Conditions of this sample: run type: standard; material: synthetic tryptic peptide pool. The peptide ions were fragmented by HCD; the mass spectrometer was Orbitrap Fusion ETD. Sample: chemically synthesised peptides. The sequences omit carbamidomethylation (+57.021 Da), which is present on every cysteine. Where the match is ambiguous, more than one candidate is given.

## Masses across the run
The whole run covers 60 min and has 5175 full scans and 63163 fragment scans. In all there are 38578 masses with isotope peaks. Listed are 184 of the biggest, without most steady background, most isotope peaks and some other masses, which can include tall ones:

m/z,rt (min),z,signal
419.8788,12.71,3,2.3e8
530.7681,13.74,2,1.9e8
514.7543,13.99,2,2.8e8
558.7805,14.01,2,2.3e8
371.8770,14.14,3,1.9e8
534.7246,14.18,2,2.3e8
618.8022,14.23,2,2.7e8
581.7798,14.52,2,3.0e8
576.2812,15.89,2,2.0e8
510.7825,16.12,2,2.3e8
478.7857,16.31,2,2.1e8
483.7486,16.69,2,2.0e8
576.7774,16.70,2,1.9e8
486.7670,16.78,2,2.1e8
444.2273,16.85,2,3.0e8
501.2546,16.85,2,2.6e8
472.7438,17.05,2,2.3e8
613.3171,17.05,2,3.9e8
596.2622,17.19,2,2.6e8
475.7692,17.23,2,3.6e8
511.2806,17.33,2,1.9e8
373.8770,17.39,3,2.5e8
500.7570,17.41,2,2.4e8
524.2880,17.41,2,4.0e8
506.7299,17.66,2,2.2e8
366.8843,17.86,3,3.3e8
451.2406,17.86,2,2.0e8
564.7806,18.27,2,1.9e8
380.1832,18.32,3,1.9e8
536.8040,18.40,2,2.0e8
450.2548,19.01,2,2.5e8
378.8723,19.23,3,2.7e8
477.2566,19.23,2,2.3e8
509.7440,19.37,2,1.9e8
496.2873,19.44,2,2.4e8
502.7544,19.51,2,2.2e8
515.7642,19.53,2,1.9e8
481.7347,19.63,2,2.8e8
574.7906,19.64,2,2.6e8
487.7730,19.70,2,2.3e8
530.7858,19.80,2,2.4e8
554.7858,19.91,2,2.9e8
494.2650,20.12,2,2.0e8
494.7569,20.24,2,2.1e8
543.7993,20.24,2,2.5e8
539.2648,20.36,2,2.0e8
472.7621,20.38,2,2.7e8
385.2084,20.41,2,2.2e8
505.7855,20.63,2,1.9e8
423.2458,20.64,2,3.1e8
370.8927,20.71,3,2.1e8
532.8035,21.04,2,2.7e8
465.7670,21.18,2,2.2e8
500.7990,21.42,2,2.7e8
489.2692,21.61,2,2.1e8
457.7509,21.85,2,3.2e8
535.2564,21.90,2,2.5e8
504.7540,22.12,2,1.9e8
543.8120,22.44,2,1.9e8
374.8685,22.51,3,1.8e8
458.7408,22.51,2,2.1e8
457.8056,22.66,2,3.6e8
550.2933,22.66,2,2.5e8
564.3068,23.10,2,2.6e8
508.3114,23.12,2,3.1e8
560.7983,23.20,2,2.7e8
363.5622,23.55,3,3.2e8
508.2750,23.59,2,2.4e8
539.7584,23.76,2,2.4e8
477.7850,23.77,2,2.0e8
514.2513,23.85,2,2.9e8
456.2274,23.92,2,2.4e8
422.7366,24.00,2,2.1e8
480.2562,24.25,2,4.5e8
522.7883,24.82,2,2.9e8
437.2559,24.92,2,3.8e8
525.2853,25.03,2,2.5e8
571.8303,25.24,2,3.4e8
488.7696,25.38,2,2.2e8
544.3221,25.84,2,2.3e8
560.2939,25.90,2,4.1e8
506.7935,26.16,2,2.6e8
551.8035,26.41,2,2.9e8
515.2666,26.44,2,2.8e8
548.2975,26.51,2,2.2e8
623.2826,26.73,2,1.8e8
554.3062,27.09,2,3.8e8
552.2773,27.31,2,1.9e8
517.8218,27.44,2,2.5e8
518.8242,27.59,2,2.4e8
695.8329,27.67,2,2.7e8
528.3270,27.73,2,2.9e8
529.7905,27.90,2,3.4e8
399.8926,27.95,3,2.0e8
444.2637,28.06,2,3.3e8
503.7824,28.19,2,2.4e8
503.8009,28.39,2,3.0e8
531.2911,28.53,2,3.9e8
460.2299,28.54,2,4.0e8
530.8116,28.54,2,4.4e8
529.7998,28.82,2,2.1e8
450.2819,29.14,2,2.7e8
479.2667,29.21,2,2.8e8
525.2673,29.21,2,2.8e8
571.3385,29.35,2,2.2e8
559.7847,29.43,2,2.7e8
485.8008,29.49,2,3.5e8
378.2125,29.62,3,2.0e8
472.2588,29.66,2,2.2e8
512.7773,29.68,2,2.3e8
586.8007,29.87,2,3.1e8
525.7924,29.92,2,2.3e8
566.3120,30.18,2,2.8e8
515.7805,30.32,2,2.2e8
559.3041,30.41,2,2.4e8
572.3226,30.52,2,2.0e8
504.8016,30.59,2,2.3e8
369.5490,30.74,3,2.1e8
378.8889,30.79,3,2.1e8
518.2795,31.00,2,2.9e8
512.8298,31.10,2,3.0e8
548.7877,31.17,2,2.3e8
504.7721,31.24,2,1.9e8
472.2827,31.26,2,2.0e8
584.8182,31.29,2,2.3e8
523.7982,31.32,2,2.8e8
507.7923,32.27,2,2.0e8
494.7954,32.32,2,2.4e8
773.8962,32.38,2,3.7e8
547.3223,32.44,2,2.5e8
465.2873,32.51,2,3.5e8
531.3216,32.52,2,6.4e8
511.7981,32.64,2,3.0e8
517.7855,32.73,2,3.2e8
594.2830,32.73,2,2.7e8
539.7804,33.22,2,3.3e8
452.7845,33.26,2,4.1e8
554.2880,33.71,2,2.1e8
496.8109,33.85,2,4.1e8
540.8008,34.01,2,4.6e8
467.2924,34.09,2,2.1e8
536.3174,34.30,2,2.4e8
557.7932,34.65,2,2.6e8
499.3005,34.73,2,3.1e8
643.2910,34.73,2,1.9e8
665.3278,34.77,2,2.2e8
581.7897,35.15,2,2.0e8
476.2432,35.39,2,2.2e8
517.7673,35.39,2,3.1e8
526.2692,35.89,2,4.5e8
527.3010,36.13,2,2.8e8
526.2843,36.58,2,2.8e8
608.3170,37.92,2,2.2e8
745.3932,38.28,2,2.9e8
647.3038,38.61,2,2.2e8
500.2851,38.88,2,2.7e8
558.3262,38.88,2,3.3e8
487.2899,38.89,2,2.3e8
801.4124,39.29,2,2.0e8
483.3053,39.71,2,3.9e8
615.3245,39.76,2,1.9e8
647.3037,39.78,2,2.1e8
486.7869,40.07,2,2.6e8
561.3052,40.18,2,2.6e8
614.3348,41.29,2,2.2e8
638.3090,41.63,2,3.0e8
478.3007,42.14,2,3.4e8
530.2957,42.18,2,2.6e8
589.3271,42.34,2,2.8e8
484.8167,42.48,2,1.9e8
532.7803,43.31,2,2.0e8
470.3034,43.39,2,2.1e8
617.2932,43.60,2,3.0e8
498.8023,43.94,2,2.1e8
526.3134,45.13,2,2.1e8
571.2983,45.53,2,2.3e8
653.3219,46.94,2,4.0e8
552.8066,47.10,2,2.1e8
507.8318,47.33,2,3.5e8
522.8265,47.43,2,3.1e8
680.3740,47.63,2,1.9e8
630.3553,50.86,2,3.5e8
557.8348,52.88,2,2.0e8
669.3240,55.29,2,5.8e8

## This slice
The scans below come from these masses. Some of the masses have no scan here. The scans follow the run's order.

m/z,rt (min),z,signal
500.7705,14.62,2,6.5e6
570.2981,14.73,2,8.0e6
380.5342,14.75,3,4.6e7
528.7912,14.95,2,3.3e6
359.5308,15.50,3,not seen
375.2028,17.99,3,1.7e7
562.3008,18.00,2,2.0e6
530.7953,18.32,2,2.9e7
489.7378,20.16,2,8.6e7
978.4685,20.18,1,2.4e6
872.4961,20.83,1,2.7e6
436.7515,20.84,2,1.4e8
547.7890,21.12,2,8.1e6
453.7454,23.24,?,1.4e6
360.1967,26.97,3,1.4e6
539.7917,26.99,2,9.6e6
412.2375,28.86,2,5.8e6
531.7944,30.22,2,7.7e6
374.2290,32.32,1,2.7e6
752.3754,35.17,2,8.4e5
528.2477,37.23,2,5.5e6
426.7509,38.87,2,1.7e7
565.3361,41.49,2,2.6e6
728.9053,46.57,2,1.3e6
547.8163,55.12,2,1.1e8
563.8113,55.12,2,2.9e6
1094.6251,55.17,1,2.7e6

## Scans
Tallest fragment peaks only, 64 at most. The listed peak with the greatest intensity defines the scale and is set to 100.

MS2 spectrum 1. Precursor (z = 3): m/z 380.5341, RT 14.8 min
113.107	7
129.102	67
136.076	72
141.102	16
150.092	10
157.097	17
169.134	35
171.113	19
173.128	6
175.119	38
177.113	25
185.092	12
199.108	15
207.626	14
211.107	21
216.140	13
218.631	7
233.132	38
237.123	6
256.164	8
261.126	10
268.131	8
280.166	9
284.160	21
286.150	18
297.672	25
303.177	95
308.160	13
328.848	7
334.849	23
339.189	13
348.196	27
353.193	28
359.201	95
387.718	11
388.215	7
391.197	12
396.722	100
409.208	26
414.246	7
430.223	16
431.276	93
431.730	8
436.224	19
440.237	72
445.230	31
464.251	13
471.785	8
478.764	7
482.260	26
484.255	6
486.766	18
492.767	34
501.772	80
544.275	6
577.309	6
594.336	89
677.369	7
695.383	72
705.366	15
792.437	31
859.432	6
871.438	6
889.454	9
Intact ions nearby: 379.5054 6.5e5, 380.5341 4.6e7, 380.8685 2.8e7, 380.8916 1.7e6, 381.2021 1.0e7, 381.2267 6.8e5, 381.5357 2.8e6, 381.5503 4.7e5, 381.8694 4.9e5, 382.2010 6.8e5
Fragment matches: y6++ 396.722 | parent-CH4SO+++ 359.201 | y2+ 303.177 | y3+ 431.276 | y4+ 594.336 | y7++ 440.237 | immonium Y 136.076 | y5+ 695.383 | a2+ 233.132 | y1+ 175.119 | y6+ 792.437 | y5++ 348.196 | b5-CH4SO+ 482.260 | y4++ 297.672 | b3-CH4SO+ 284.160 | internal PT-CO 171.113 | y2-NH3+ 286.150 | internal SP-CO 157.097 | internal PT 199.108 | y3-NH3++ 207.626 | y5-H2O++ 339.189 | y3++ 216.140 | internal SP 185.092 | y6-H2O++ 387.718 | b2+ 261.126 | y3-NH3+ 414.246 | y5-H2O+ 677.369 | y6-H2O++ isotope 388.215 | y4-NH3+ 577.309
Putative peptide: M[+15.9949]LSPTYKQR [99%]

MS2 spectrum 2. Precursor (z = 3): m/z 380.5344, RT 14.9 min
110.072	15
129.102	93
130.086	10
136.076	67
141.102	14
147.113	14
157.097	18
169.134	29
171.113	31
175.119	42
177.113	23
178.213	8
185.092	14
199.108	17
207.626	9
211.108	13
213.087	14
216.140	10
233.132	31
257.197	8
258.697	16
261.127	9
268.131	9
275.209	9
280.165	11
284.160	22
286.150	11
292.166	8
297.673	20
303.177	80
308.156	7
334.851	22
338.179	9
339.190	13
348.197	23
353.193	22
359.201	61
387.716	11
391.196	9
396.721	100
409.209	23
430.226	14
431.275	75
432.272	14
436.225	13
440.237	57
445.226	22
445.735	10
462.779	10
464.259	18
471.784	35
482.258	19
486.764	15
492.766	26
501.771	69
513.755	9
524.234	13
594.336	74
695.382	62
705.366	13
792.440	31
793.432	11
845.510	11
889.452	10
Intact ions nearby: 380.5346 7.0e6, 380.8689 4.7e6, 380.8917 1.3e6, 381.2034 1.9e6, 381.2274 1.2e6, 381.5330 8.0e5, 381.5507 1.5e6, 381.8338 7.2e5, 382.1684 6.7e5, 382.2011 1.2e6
The same precursor as scan 1 and at about the same time. The peaks in common include scan 1's y3++, y4+, y4++, y5+, y5++, y6+, y6++ and y7++.
Fragment matches: y6++ 396.721 | y2+ 303.177 | y3+ 431.275 | y4+ 594.336 | immonium Y 136.076 | y5+ 695.382 | parent-CH4SO+++ 359.201 | y7++ 440.237 | y1+ 175.119 | internal PT-CO 171.113 | a2+ 233.132 | y6+ 792.440 | y5++ 348.197 | b3-CH4SO+ 284.160 | y4++ 297.673 | b5-CH4SO+ 482.258 | internal SP-CO 157.097 | internal PT 199.108 | internal SP 185.092 | y3+ isotope 432.272 | y5-H2O++ 339.190 | y2-NH3+ 286.150 | y6+ isotope 793.432 | y6-H2O++ 387.716 | y3++ 216.140 | b2+ 261.127 | y3-NH3++ 207.626 | internal YK 292.166
Putative peptide: M[+15.9949]LSPTYKQR [99%]

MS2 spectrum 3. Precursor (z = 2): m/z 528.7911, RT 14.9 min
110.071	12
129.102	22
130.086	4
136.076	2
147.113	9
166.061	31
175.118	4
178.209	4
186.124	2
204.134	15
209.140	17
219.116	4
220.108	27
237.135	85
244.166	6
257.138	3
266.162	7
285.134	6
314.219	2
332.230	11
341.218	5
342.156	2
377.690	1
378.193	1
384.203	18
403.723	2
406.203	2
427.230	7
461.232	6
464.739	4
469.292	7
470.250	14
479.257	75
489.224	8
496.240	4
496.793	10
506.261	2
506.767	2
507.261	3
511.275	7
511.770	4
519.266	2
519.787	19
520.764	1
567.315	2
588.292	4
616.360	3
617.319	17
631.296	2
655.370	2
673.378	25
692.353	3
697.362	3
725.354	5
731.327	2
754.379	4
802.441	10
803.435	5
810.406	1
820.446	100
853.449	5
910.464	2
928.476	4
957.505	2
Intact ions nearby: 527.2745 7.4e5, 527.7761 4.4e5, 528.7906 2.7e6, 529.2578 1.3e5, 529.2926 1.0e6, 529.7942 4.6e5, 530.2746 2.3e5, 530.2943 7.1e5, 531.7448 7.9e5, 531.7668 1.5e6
Fragment matches: y7+ 820.446 | b2+ 237.135 | y8++ 479.257 | y6+ 673.378 | y1-H2O+ 129.102 | parent-H2O++ 519.787 | b3+ 384.203 | a2+ 209.140 | y2+ 204.134 | internal GFHK 470.250 | immonium H 110.071 | y3+ 332.230 | y1+ 147.113 | internal HFGF 489.224 | y4+ 469.292 | b7++ 427.230 | internal HK 266.162 | internal HF 285.134 | b7+ 853.449 | b6+ 725.354 | b5+ 588.292 | y1-NH3+ 130.086 | internal HF-CO 257.138 | a6+ 697.362 | y5+ 616.360 | y3-H2O+ 314.219 | y2-H2O+ 186.124 | y8+ 957.505 | b8+ 910.464 | internal HFG 342.156
Putative peptide: VHFGFHKGK [99%]

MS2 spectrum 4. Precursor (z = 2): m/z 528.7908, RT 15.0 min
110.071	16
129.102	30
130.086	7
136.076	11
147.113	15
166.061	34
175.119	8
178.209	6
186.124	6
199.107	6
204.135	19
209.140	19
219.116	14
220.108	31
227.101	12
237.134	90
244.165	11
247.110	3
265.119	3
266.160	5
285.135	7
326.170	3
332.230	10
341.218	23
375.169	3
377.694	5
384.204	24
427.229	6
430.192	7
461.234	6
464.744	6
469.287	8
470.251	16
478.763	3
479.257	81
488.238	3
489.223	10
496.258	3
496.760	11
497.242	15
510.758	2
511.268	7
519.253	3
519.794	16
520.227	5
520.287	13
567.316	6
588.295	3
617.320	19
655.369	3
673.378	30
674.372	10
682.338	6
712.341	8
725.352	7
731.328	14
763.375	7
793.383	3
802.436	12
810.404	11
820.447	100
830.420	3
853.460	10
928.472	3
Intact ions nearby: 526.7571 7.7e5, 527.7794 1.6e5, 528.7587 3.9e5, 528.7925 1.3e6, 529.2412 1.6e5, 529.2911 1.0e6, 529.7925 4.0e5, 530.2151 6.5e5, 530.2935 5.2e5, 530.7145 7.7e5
The same precursor as scan 3 and at about the same time. Shared peaks include that scan's b7++, y1+, y2+, y3+, y4+, y6+, y7+ and y8++.
Fragment matches: y7+ 820.447 | b2+ 237.134 | y8++ 479.257 | y6+ 673.378 | y1-H2O+ 129.102 | b3+ 384.204 | y2+ 204.135 | a2+ 209.140 | internal GFHK 470.251 | immonium H 110.071 | y1+ 147.113 | internal HFGF 489.223 | y6+ isotope 674.372 | y3+ 332.230 | y4+ 469.287 | b6+ 725.352 | y1-NH3+ 130.086 | internal HF 285.135 | b7++ 427.229 | y2-H2O+ 186.124 | internal HK 266.160 | b5+ 588.295
Putative peptide: VHFGFHKGK [99%]

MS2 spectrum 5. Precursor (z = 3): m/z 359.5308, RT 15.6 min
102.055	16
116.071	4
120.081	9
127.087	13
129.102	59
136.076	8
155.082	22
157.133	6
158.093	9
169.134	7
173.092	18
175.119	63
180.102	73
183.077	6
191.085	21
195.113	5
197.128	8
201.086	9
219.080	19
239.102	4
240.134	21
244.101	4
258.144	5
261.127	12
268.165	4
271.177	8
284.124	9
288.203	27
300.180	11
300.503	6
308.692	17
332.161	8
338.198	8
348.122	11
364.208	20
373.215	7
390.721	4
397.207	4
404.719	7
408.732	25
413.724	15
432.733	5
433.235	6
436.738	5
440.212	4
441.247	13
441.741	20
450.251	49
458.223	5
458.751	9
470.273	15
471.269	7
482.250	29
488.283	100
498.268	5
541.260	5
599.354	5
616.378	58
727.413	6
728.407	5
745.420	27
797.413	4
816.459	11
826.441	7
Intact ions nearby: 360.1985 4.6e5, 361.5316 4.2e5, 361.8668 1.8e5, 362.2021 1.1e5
Fragment matches: y4+ 488.283 | y1+ 175.119 | y5+ 616.378 | y8-CH4SO++ 450.251 | y8++ 482.250 | y2+ 288.203 | y6+ 745.420 | y7++ 408.732 | internal EK-H2O 240.134 | internal M[+15.9949]A-CO 191.085 | y6-H2O++ 364.208 | internal M[+15.9949]A 219.080 | internal AE-CO 173.092 | y5++ 308.692 | immonium E 102.055 | y4-H2O+ 470.273 | b2+ 261.127 | y5-NH3++ 300.180 | y7+ 816.459 | internal M[+15.9949]AE 348.122 | y1-NH3+ 158.093 | internal AE 201.086 | y2-NH3+ 271.177 | parent-CH4SO+++ 338.198 | b3+ 332.161 | b2-CH4SO+ 197.128 | y4-H2O+ isotope 471.269 | y6++ 373.215 | y6-H2O+ 727.413 | internal AE-H2O 183.077 | y6-H2O+ isotope 728.407 | y5-NH3+ 599.354 | internal EK 258.144 | internal AEKE 458.223 | b4-CH4SO+ 397.207 | b3-CH4SO+ 268.165
Putative peptide: IM[+15.9949]AEKEALR [99%]

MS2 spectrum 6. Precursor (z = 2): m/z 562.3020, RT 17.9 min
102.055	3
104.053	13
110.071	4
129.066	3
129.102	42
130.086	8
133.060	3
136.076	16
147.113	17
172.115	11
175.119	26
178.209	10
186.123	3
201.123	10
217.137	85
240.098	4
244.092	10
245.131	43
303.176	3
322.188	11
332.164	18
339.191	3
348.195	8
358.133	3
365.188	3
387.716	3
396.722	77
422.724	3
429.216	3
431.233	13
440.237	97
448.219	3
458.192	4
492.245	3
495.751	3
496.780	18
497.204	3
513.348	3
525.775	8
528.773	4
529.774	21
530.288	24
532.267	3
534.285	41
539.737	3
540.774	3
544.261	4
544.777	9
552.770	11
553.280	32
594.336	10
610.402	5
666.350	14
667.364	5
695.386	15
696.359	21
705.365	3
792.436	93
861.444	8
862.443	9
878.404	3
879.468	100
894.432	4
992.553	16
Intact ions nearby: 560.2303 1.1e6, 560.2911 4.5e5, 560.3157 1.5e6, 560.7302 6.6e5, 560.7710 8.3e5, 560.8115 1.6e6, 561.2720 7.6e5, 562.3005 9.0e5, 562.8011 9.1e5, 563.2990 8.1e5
Compared with scan 1, the neutral mass is about 15.99 Da lighter. Recurring here: scan 1's y1+, y2+, y4+, y5+, y5++, y6+, y6++ and y7++. Moved by the same mass: scan 1's b2+ to 245.131.
Fragment matches: y7+ 879.468 | y7++ 440.237 | y6+ 792.436 | a2+ 217.137 | y6++ 396.722 | b2+ 245.131 | y1+ 175.119 | y8++ 496.780 | b3+ 332.164 | immonium Y 136.076 | y8+ 992.553 | y5+ 695.386 | y7-H2O++ 431.233 | immonium M 104.053 | y4+ 594.336 | internal LS 201.123 | y7-NH3+ 862.443 | y5++ 348.195 | y6-H2O++ 387.716 | y5-H2O++ 339.191 | y2+ 303.176 | b4+ 429.216
Putative peptide: MLSPTYKQR [99%]

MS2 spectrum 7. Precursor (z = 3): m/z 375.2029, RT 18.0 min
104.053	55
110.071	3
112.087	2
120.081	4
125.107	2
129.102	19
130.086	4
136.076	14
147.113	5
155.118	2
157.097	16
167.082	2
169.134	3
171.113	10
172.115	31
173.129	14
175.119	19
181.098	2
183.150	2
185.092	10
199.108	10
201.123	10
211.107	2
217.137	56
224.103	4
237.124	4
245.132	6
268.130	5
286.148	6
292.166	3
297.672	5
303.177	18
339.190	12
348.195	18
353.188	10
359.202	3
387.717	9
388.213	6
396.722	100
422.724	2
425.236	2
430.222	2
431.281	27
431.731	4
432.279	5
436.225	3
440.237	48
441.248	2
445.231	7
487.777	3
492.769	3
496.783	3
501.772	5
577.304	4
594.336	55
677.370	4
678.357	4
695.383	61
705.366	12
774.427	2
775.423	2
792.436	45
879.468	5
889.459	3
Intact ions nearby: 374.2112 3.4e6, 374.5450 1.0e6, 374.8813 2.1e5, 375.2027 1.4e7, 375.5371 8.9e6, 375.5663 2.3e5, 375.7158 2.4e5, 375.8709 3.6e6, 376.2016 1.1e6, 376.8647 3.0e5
The same neutral mass as scan 6, in a different charge state and at about the same time. Recurring here: scan 6's y4+, y5+, y5++, y6+, y6++, y7+, y7++ and y8++.
Fragment matches: y6++ 396.722 | y5+ 695.383 | a2+ 217.137 | immonium M 104.053 | y4+ 594.336 | y7++ 440.237 | y6+ 792.436 | y1+ 175.119 | y5++ 348.195 | y2+ 303.177 | internal SP-CO 157.097 | internal LS-CO 173.129 | immonium Y 136.076 | y5-H2O++ 339.190 | internal SP 185.092 | internal LS 201.123 | internal PT-CO 171.113 | internal PT 199.108 | y6-H2O++ 387.717 | b2+ 245.132 | y2-NH3+ 286.148 | y6-NH3++ 388.213 | y7+ 879.468 | y4++ 297.672 | y5-H2O+ 677.370 | y4-NH3+ 577.304 | y5-NH3+ 678.357 | y8++ 496.783 | y8-H2O++ 487.777 | internal YK 292.166 | internal PT-H2O 181.098 | internal SP-H2O 167.082 | y6-H2O+ 774.427 | immonium R-NH3 112.087
Putative peptide: MLSPTYKQR [99%]

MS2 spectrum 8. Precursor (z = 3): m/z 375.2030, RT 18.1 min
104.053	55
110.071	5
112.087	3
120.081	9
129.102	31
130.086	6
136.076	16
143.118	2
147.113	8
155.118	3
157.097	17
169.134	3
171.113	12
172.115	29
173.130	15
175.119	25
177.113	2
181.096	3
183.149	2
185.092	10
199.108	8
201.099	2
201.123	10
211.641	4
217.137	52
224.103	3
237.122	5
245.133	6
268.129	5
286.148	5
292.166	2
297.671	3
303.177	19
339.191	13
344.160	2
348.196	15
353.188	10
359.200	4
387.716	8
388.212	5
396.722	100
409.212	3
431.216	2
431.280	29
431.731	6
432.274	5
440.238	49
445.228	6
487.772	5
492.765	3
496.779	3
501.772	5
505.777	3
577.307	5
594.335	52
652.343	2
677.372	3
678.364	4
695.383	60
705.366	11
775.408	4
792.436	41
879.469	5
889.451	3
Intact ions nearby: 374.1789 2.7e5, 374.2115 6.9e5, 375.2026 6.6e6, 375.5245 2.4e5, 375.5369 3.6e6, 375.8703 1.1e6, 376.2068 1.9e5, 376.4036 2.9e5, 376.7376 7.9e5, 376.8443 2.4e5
The same precursor as scan 7 and at about the same time. Shared peaks include scan 7's y4++, y5+, y5++, y6+, y6++, y7+, y7++ and y8++.
Fragment matches: y6++ 396.722 | y5+ 695.383 | immonium M 104.053 | a2+ 217.137 | y4+ 594.335 | y7++ 440.238 | y6+ 792.436 | y1+ 175.119 | y2+ 303.177 | internal SP-CO 157.097 | immonium Y 136.076 | y5++ 348.196 | internal LS-CO 173.130 | y5-H2O++ 339.191 | internal PT-CO 171.113 | internal LS 201.123 | internal SP 185.092 | internal PT 199.108 | y6-H2O++ 387.716 | b2+ 245.133 | y7+ 879.469 | y2-NH3+ 286.148 | y4-NH3+ 577.307 | y8-H2O++ 487.772 | y6-NH3++ 388.212 | y5-NH3+ 678.364 | y6-NH3+ 775.408 | internal PT-H2O 181.096 | y4++ 297.671 | y8++ 496.779 | y5-H2O+ 677.372 | immonium R-NH3 112.087 | internal YK 292.166
Putative peptide: MLSPTYKQR [99%]

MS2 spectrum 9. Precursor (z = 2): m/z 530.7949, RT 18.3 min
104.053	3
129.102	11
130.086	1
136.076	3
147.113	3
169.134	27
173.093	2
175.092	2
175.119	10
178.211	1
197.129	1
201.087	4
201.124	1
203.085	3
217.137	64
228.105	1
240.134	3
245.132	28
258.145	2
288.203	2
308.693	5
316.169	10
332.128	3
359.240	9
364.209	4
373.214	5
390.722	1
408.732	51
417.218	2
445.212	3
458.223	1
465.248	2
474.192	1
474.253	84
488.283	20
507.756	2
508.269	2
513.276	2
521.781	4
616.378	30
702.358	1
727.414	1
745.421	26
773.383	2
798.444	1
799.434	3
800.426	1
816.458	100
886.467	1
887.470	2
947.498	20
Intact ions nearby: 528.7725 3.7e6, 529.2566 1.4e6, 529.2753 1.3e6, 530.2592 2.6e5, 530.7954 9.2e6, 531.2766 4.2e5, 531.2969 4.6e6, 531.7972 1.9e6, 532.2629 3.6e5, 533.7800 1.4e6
Relative to scan 5, the neutral mass is about 16.00 Da lighter. Shared peaks include that scan's y2+, y4+, y5+, y5++, y6+, y6++, y7+ and y7++. Shifted by that mass, divided by the ion's charge: scan 5's b2+ to 245.132, b3+ to 316.169, y8++ to 474.253.
Fragment matches: y7+ 816.458 | y8++ 474.253 | a2+ 217.137 | y7++ 408.732 | y5+ 616.378 | b2+ 245.132 | y6+ 745.421 | y8+ 947.498 | y4+ 488.283 | y1+ 175.119 | b3+ 316.169 | y3+ 359.240 | y6++ 373.214 | y5++ 308.693 | y6-H2O++ 364.209 | internal AE 201.087 | b4+ 445.212 | internal EK-H2O 240.134 | internal MAE 332.128 | internal MA 203.085 | y7-NH3+ 799.434 | immonium M 104.053 | internal AE-CO 173.093 | y2+ 288.203 | internal MA-CO 175.092 | y8-H2O++ 465.248 | b7+ 773.383 | a4+ 417.218 | internal EK 258.145 | y6-H2O+ 727.414 | b8+ 886.467 | y7-NH3+ isotope 800.426 | y7-H2O+ 798.444 | internal AEKE 458.223
Putative peptide: IMAEKEALR [99%]

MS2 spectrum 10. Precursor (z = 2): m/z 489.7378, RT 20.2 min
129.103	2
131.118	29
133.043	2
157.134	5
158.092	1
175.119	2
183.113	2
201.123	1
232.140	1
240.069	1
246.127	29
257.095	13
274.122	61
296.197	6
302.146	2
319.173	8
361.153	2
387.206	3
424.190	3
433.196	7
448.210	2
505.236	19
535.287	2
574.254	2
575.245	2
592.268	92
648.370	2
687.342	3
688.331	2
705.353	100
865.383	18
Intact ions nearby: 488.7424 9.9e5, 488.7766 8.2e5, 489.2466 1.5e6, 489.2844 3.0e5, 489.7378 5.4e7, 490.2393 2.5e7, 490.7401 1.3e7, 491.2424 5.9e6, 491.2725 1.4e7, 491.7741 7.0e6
Fragment matches: y7+ 705.353 | y6+ 592.268 | b2+ 274.122 | a2+ 246.127 | y5+ 505.236 | y8+ 865.383 | y3+ 319.173 | y8++ 433.196 | y7-H2O+ 687.342 | b3+ 387.206 | y8-H2O++ 424.190 | y1+ 175.119 | internal IS-H2O 183.113 | immonium C(cam) 133.043 | y6-NH3+ 575.245 | y6-H2O+ 574.254 | y7-NH3+ 688.331 | internal CIS 361.153 | y3-NH3+ 302.146 | y2+ 232.140 | y1-NH3+ 158.092 | internal IS 201.123
Putative peptide: LCISGESGR [99%]

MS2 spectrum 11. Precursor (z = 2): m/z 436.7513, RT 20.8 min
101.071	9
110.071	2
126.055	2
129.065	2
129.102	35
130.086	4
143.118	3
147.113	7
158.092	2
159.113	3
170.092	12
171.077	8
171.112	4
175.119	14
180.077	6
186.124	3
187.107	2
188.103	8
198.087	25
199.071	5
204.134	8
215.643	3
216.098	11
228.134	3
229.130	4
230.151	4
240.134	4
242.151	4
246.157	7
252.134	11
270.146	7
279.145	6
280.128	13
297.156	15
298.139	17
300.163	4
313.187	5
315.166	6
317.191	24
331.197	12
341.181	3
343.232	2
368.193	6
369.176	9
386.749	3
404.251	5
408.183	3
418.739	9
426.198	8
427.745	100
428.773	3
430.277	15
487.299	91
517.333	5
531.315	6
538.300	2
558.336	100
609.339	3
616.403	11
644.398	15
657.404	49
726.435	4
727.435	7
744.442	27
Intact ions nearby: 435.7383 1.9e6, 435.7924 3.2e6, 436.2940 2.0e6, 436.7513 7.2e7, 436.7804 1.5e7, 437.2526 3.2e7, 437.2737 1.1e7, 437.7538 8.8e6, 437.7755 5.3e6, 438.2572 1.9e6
Fragment matches: y6+ 558.336 | parent-H2O++ 427.745 | y5+ 487.299 | y7+ 657.404 | y8+ 744.442 | b2-H2O+ 198.087 | y3+ 317.191 | b3-NH3+ 298.139 | y4+ 430.277 | b3-H2O+ 297.156 | y1+ 175.119 | b2+ 216.098 | a1+ 101.071 | b4-NH3+ 369.176 | b5-NH3+ 426.198 | a2+ 188.103 | y2+ 246.157 | b4-H2O+ 368.193 | b3+ 315.166 | b2-NH3+ 199.071 | internal AGLA 313.187 | y2-NH3+ 229.130 | internal AGL 242.151 | y3-NH3+ 300.163 | internal VA 171.112 | b7-H2O+ 609.339 | internal VA-CO 143.118 | internal SV-CO 159.113 | internal VAG 228.134 | y4++ 215.643 | b6-H2O+ 538.300 | y1-NH3+ 158.092 | internal AG 129.065 | internal SV 187.107
Putative peptide: QSVAGLAAR [99%]

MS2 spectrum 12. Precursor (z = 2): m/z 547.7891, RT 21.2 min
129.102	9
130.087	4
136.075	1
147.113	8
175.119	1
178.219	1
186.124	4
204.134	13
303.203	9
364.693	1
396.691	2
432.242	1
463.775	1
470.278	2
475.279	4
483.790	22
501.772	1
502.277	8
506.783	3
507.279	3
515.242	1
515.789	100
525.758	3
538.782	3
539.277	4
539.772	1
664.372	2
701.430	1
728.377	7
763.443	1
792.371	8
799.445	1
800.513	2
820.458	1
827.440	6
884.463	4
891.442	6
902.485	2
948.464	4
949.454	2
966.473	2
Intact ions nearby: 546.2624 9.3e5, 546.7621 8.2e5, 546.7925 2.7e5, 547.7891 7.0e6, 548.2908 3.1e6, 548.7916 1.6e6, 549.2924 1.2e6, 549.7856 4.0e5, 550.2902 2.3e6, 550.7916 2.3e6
Fragment matches: parent-CH4SO++ 515.789 | y2+ 204.134 | y1-H2O+ 129.102 | y3+ 303.203 | b6+ 792.371 | y1+ 147.113 | b6-CH4SO+ 728.377 | b7+ 891.442 | b7-CH4SO+ 827.440 | b8-CH4SO+ 884.463 | y2-H2O+ 186.124 | b8+ 948.464 | parent-NH3++ 539.277 | y1-NH3+ 130.087 | parent-H2O++ 538.782 | b6++ 396.691 | b8+ isotope 949.454 | parent-NH3++ isotope 539.772 | y6+ 701.430 | y4+ 432.242
Putative peptide: M[+15.9949]M[+15.9949]VRLEVGK [99%]

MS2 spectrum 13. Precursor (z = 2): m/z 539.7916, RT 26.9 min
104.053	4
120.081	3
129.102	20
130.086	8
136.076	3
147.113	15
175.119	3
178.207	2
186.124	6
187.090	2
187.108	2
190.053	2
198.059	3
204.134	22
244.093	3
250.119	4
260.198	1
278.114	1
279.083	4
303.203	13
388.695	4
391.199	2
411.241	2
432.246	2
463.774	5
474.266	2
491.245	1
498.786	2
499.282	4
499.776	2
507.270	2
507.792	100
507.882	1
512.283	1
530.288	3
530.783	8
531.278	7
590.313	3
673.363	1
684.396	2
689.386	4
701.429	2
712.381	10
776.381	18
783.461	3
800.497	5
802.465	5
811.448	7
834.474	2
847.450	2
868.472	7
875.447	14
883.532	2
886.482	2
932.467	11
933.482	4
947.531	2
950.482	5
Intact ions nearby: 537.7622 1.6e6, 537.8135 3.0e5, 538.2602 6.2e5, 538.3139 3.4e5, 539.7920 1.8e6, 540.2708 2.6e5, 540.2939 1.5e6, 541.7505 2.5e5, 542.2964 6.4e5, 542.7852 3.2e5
Compared with scan 12, the neutral mass is about 15.99 Da lighter. Shared peaks include that scan's y1+, y2+, y3+, y4+ and y6+. Shifted by that mass, divided by the ion's charge: scan 12's b6+ to 776.381, b6++ to 388.695, b7+ to 875.447, b8+ to 932.467.
Fragment matches: parent-CH4SO++ 507.792 | y2+ 204.134 | y1-H2O+ 129.102 | b6+ 776.381 | y1+ 147.113 | b7+ 875.447 | y3+ 303.203 | b8+ 932.467 | b6-CH4SO+ 712.381 | y1-NH3+ 130.086 | parent-H2O++ 530.783 | b8-CH4SO+ 868.472 | parent-NH3++ 531.278 | b7-CH4SO+ 811.448 | y2-H2O+ 186.124 | y7+ 800.497 | b8+ isotope 933.482 | b2+ 279.083 | immonium M 104.053 | b6++ 388.695 | y8++ 474.266 | a7+ 847.450 | y8-CH4SO+ 883.532 | y6-NH3+ 684.396 | y2-NH3+ 187.108 | y6+ 701.429 | y8+ 947.531 | y4+ 432.246
Putative peptide: MM[+15.9949]VRLEVGK [95%]

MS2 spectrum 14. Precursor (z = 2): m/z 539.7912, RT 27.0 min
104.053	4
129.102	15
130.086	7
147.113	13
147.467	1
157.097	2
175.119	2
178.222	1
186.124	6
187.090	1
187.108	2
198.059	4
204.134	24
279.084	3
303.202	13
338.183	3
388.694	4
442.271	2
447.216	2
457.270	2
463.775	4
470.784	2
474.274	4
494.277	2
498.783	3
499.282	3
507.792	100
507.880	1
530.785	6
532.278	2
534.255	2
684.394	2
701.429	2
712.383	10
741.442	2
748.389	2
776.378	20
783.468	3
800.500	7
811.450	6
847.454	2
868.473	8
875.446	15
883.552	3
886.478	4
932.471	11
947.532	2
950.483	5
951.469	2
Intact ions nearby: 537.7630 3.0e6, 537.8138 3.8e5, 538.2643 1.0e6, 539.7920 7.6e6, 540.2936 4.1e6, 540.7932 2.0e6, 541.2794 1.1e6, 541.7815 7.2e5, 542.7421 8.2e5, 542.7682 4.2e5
Same precursor as scan 13 and at about the same time. Shared peaks include scan 13's b8+, y1+, y2+, y3+, y6+, y7+, y8+ and y8++.
Fragment matches: parent-CH4SO++ 507.792 | y2+ 204.134 | b6+ 776.378 | b7+ 875.446 | y1-H2O+ 129.102 | y1+ 147.113 | y3+ 303.202 | b8+ 932.471 | b6-CH4SO+ 712.383 | b8-CH4SO+ 868.473 | y7+ 800.500 | y1-NH3+ 130.086 | b7-CH4SO+ 811.450 | y2-H2O+ 186.124 | parent-H2O++ 530.785 | immonium M 104.053 | y8++ 474.274 | b6++ 388.694 | b2+ 279.084 | y7-NH3+ 783.468 | y6+ 701.429 | a7+ 847.454 | y8+ 947.532 | y8-CH4SO++ 442.271 | b4+ 534.255 | a6+ 748.389 | internal VG 157.097 | y2-NH3+ 187.108
Putative peptide: MM[+15.9949]VRLEVGK [98%]

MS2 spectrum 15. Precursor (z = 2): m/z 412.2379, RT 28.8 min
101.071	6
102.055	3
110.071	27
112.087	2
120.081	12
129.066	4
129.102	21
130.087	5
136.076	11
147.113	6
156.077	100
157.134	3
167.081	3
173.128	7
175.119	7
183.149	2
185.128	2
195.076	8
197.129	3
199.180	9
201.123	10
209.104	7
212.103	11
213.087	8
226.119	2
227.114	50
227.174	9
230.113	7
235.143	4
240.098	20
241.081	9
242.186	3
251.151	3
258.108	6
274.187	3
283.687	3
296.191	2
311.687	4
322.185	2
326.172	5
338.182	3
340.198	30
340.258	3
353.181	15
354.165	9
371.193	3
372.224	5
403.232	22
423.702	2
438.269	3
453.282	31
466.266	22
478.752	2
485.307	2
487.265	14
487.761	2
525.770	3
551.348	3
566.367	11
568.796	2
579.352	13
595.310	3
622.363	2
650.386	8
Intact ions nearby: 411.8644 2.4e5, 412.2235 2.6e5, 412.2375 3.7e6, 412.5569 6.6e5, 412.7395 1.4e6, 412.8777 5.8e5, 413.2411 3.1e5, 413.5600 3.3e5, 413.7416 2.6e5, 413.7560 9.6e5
Fragment matches: y1+ 156.077 | y2+ 227.114 | y4+ 453.282 | y3+ 340.198 | immonium H 110.071 | parent-H2O++ 403.232 | b4-H2O+ 466.266 | b2-H2O+ 240.098 | b3-H2O+ 353.181 | b5-H2O+ 579.352 | y5+ 566.367 | b2-NH3+ 241.081 | b3-NH3+ 354.165 | internal IL-CO 199.180 | internal IL 227.174 | b6-H2O+ 650.386 | a2+ 230.113 | y2-H2O+ 209.104 | b2+ 258.108 | a1+ 101.071 | internal LA-CO 157.134 | internal ILL 340.258 | b3+ 371.193 | immonium E 102.055 | y5++ 283.687 | y3-H2O+ 322.185 | internal LA 185.128
Putative peptide: QEILLAH [99%]

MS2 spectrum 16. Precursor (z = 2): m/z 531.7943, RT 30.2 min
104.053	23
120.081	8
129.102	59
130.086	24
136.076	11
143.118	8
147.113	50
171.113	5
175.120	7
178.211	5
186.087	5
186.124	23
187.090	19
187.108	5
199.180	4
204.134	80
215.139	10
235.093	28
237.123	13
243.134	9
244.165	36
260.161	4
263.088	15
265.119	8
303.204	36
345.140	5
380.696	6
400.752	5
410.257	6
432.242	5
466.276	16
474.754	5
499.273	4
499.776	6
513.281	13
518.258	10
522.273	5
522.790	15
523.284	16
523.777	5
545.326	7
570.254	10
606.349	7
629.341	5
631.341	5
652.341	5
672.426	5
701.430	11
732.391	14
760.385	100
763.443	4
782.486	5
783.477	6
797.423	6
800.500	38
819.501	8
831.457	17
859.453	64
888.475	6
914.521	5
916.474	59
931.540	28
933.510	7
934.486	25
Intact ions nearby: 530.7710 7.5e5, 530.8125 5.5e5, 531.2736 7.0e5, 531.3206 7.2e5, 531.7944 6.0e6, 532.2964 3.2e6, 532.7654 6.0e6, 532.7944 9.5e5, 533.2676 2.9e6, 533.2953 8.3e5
Relative to scan 14, this peptide measures about 15.99 Da lighter. Recurring here: scan 14's y1+, y2+, y3+, y6+ and y7+. Shifted by that mass, divided by the ion's charge: that scan's b2+ to 263.088, b4+ to 518.258, b6+ to 760.385, b6++ to 380.696, b7+ to 859.453.
Fragment matches: b6+ 760.385 | y2+ 204.134 | b7+ 859.453 | y1-H2O+ 129.102 | b8+ 916.474 | y1+ 147.113 | y7+ 800.500 | y3+ 303.204 | y8+ 931.540 | a2+ 235.093 | y1-NH3+ 130.086 | y2-H2O+ 186.124 | immonium M 104.053 | a7+ 831.457 | parent-NH3++ 523.284 | y8++ 466.276 | b2+ 263.088 | parent-H2O++ 522.790 | a6+ 732.391 | y6+ 701.430 | b4+ 518.258 | internal LE-CO 215.139 | internal LE 243.134 | y5+ 545.326 | y7-NH3+ 783.477 | b6++ 380.696 | a8+ 888.475 | y7-H2O+ 782.486 | y2-NH3+ 187.108 | parent-NH3++ isotope 523.777 | b5+ 631.341 | y7++ 400.752 | y8-NH3+ 914.521 | y4+ 432.242
Putative peptide: MMVRLEVGK [99%]

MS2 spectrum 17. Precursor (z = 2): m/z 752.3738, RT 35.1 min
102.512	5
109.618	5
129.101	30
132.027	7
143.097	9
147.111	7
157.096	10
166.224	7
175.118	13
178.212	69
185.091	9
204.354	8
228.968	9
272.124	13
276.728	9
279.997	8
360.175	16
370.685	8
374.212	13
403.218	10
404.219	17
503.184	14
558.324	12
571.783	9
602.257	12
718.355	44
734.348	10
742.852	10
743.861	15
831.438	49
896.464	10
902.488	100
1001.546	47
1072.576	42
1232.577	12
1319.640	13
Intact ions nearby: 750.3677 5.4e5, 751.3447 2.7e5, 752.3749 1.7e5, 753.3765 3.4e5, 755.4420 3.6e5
Fragment matches: y8+ 902.488 | y7+ 831.438 | y9+ 1001.546 | y6+ 718.355 | y10+ 1072.576 | parent-NH3++ 743.861 | b5+ 503.184 | y3+ 374.212 | y1+ 175.118 | b3+ 272.124 | y12+ 1319.640 | y11+ 1232.577 | b6+ 602.257 | y5+ 558.324 | a2+ 157.096 | b2+ 185.091
Putative peptide: SPSCAVALCAIAQR [99%]

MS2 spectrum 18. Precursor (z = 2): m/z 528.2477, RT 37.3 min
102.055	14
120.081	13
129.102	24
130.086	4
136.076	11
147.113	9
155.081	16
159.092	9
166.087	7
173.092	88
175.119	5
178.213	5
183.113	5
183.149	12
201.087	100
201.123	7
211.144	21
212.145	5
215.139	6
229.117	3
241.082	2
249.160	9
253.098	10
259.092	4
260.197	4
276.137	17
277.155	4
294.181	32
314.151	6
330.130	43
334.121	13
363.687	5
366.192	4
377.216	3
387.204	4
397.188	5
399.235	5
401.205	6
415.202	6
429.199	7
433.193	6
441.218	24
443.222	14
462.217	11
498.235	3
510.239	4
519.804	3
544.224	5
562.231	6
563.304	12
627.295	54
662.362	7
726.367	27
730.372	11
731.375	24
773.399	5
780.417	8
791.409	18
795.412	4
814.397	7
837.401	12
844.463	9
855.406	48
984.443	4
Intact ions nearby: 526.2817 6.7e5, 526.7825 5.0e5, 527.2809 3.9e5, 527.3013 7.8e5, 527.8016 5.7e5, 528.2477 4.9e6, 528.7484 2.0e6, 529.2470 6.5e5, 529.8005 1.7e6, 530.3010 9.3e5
Fragment matches: b2+ 201.087 | a2+ 173.092 | y4+ 627.295 | y6+ 855.406 | b3+ 330.130 | y2+ 294.181 | y5+ 726.367 | y3+ 441.218 | y6-CH4SO+ 791.409 | internal M[+15.9949]K 276.137 | immonium E 102.055 | internal WM[+15.9949] 334.121 | immonium F 120.081 | y6-H2O+ 837.401 | y4-CH4SO+ 563.304 | internal WM[+15.9949]K 462.217 | immonium W 159.092 | internal EV-CO 201.123 | y1+ 166.087 | y5-CH4SO+ 662.362 | b4+ 429.199 | internal EVWM[+15.9949] 562.231 | internal EVW 415.202 | y4++ 314.151 | internal VWM[+15.9949] 433.193 | a4+ 401.205 | internal EVW-H2O 397.188 | y5++ 363.687 | internal EE 259.092 | y7+ 984.443 | y2-NH3+ 277.155 | internal EV 229.117 | y3-CH4SO+ 377.216 | internal EE-H2O 241.082
Putative peptide: AEEVWM[+15.9949]KF [99%]

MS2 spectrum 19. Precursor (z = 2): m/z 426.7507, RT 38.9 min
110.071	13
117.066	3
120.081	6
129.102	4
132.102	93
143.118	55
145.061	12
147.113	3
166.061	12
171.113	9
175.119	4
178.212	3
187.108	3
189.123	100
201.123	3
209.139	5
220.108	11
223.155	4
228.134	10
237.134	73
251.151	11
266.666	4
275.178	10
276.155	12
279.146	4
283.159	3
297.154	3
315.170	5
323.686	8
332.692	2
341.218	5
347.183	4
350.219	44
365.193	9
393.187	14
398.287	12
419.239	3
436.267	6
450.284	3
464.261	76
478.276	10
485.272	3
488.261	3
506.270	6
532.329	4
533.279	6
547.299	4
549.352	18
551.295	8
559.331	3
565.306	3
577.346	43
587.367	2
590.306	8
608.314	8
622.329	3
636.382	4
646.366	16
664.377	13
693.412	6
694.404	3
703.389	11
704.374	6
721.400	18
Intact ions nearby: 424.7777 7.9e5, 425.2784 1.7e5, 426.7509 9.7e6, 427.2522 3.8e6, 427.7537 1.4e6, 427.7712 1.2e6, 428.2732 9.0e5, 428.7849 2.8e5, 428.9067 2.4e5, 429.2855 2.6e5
Fragment matches: y2+ 189.123 | y1+ 132.102 | b4+ 464.261 | b2+ 237.134 | b3+ 350.219 | b5+ 577.346 | a5+ 549.352 | b7+ 721.400 | b6-H2O+ 646.366 | b6+ 664.377 | immonium H 110.071 | y3+ 276.155 | internal SG 145.061 | internal HI 251.151 | b7-H2O+ 703.389 | internal HINI 478.276 | internal IN 228.134 | internal HIN 365.193 | y2-H2O+ 171.113 | b6-H2O++ 323.686 | b7-NH3+ 704.374 | a4+ 436.267 | a7+ 693.412 | a2+ 209.139 | internal NIS 315.170 | internal INI 341.218 | internal HI-CO 223.155 | a6+ 636.382 | y5-H2O+ 485.272 | internal IS 201.123 | b5-H2O+ 559.331 | internal SG-CO 117.066 | internal NIS-H2O 297.154 | a7+ isotope 694.404 | b6++ 332.692
Putative peptide: VHINISGL [99%]

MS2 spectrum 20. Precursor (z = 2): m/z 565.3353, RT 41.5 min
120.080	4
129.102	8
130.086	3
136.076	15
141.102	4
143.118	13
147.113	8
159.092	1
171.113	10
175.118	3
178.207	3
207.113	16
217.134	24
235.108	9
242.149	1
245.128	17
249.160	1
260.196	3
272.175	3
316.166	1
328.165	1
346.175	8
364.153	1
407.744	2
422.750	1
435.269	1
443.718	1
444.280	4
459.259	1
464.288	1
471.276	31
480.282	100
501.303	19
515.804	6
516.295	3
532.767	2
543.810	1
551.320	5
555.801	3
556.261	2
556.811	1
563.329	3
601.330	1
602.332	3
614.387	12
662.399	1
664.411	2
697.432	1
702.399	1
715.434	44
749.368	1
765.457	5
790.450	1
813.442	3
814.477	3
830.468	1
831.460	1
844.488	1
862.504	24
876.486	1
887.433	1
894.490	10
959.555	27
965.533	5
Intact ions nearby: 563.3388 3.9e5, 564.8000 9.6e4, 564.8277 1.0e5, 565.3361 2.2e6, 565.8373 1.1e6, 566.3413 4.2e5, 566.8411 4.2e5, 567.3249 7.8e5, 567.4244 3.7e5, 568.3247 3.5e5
Fragment matches: y9++ 480.282 | y7+ 715.434 | y9-H2O++ 471.276 | y9+ 959.555 | y8+ 862.504 | internal PF-CO 217.134 | y5+ 501.303 | internal PF 245.128 | a2+ 143.118 | y6+ 614.387 | b2+ 171.113 | y1-H2O+ 129.102 | internal PFT 346.175 | y1+ 147.113 | y10++ 515.804 | y4+ 444.280 | immonium F 120.080 | y1-NH3+ 130.086 | y2+ 260.196 | y8-H2O+ 844.488 | internal PFT-H2O 328.165 | y8-H2O++ 422.750 | internal APF 316.166 | internal PFTL 459.259 | y5-H2O++ 242.149
Putative peptide: VAPFTLGPSLK [99%]

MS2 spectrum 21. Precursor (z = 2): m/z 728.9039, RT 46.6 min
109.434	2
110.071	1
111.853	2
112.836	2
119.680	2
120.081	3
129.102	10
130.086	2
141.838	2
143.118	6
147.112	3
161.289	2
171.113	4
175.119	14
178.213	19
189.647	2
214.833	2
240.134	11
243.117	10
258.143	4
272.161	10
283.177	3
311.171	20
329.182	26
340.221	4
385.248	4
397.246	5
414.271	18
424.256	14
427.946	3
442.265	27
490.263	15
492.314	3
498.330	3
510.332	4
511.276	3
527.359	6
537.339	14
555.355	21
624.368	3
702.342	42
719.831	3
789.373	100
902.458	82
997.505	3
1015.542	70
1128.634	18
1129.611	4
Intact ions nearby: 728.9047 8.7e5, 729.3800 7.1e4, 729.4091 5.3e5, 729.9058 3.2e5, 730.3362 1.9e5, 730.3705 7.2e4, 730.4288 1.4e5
Fragment matches: y7+ 789.373 | y8+ 902.458 | y9+ 1015.542 | y6+ 702.342 | b5+ 442.265 | b4+ 329.182 | b6+ 555.355 | b4-H2O+ 311.171 | y10+ 1128.634 | a5+ 414.271 | y4+ 490.263 | y1+ 175.119 | b5-H2O+ 424.256 | b6-H2O+ 537.339 | b3-H2O+ 240.134 | internal ISA 272.161 | a6+ 527.359 | a2+ 143.118 | b3+ 258.143 | b2+ 171.113 | internal ISAL 385.248
Putative peptide: GISALLLSPDVTDR [99%]

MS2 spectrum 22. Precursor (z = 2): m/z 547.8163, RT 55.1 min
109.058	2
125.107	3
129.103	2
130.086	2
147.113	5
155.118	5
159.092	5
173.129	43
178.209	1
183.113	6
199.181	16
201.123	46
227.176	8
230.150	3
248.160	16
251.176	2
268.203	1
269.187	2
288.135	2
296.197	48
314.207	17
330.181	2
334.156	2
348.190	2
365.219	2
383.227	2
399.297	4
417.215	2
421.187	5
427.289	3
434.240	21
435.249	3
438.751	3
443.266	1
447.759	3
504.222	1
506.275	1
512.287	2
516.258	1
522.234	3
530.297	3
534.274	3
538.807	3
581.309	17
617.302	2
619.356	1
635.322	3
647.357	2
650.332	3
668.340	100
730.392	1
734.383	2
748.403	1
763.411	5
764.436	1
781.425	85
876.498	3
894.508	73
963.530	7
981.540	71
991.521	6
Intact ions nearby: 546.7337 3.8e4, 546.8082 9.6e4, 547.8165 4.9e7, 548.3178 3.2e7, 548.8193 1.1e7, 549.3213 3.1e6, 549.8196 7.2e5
Fragment matches: y5+ 668.340 | y6+ 781.425 | y7+ 894.508 | y8+ 981.540 | b3-H2O+ 296.197 | b2+ 201.123 | a2+ 173.129 | y3+ 434.240 | y4+ 581.309 | b3+ 314.207 | internal LL-CO 199.181 | y2+ 248.160 | internal LL 227.176 | y8-H2O+ 963.530 | b2-H2O+ 183.113 | immonium W 159.092 | y1+ 147.113 | internal SFW 421.187 | y6-H2O+ 763.411 | a4+ 399.297 | y7-H2O++ 438.751 | y5-H2O+ 650.332 | internal LSFW 534.274 | y3+ isotope 435.249 | y7-H2O+ 876.498 | internal SFWT 522.234 | parent-H2O++ 538.807 | y2-H2O+ 230.150 | y7++ 447.759 | b4+ 427.289 | y1-H2O+ 129.103 | internal LSF-H2O 330.181 | internal LSF 348.190 | internal WT 288.135 | internal FW 334.156 | y1-NH3+ 130.086 | y3-NH3+ 417.215
Putative peptide: LSLLSFWTK [99%]

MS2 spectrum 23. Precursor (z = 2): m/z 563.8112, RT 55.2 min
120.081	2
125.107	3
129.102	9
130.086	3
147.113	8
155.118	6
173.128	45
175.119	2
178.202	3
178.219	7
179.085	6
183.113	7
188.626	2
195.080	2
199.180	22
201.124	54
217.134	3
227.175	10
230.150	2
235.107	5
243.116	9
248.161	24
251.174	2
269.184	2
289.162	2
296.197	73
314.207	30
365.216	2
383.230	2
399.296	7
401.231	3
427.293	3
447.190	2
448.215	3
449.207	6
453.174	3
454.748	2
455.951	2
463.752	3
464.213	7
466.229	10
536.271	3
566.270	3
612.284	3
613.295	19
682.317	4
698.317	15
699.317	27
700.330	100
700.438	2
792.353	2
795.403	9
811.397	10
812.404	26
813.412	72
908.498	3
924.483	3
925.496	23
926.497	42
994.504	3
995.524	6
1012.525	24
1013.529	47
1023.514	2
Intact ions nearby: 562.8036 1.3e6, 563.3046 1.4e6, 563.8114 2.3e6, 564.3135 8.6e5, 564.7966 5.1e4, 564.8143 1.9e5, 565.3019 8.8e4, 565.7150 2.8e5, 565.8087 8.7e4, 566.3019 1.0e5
Against scan 22, this peptide measures about 31.99 Da heavier. Shared peaks include that scan's b2+, b3+, b4+, y1+ and y2+. Moved by the same mass: that scan's y3+ to 466.229, y4+ to 613.295, y5+ to 700.330, y6+ to 813.412, y7+ to 926.497.
Fragment matches: y5+ 700.330 | b3-H2O+ 296.197 | y6+ 813.412 | b2+ 201.124 | y8+ 1013.529 | a2+ 173.128 | y7+ 926.497 | b3+ 314.207 | y2+ 248.161 | internal LL-CO 199.180 | y4+ 613.295 | y3+ 466.229 | internal LL 227.175 | y6-H2O+ 795.403 | y1-H2O+ 129.102 | y1+ 147.113 | b2-H2O+ 183.113 | a4+ 399.296 | y3-NH3+ 449.207 | y8-H2O+ 995.524 | internal SF 235.107 | y5-H2O+ 682.317 | b4+ 427.293 | y3-H2O+ 448.215 | y1-NH3+ 130.086 | internal SFW[+31.9898] 453.174 | y7++ 463.752 | immonium F 120.081 | y2-H2O+ 230.150 | y7-H2O++ 454.748
Putative peptide: LSLLSFW[+31.9898]TK [90%]

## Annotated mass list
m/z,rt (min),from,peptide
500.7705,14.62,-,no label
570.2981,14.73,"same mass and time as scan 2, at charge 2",M[+15.9949]LSPTYKQR
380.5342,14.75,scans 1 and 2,M[+15.9949]LSPTYKQR
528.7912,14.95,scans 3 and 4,VHFGFHKGK
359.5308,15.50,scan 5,IM[+15.9949]AEKEALR
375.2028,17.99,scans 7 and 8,MLSPTYKQR
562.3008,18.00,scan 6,MLSPTYKQR
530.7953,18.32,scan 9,IMAEKEALR
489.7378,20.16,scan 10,LCISGESGR
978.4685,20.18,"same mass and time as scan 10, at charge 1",LCISGESGR
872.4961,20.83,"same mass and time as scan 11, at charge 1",QSVAGLAAR
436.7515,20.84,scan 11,QSVAGLAAR
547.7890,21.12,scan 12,M[+15.9949]M[+15.9949]VRLEVGK
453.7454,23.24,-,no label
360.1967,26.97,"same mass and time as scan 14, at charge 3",MM[+15.9949]VRLEVGK
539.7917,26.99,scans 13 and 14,MM[+15.9949]VRLEVGK
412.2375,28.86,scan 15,QEILLAH
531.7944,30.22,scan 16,MMVRLEVGK
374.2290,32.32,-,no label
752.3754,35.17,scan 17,SPSCAVALCAIAQR
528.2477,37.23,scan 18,AEEVWM[+15.9949]KF
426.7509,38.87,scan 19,VHINISGL
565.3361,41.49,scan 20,VAPFTLGPSLK
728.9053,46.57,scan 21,GISALLLSPDVTDR
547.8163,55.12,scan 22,LSLLSFWTK
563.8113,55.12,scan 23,LSLLSFW[+31.9898]TK
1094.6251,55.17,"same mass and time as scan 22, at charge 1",LSLLSFWTK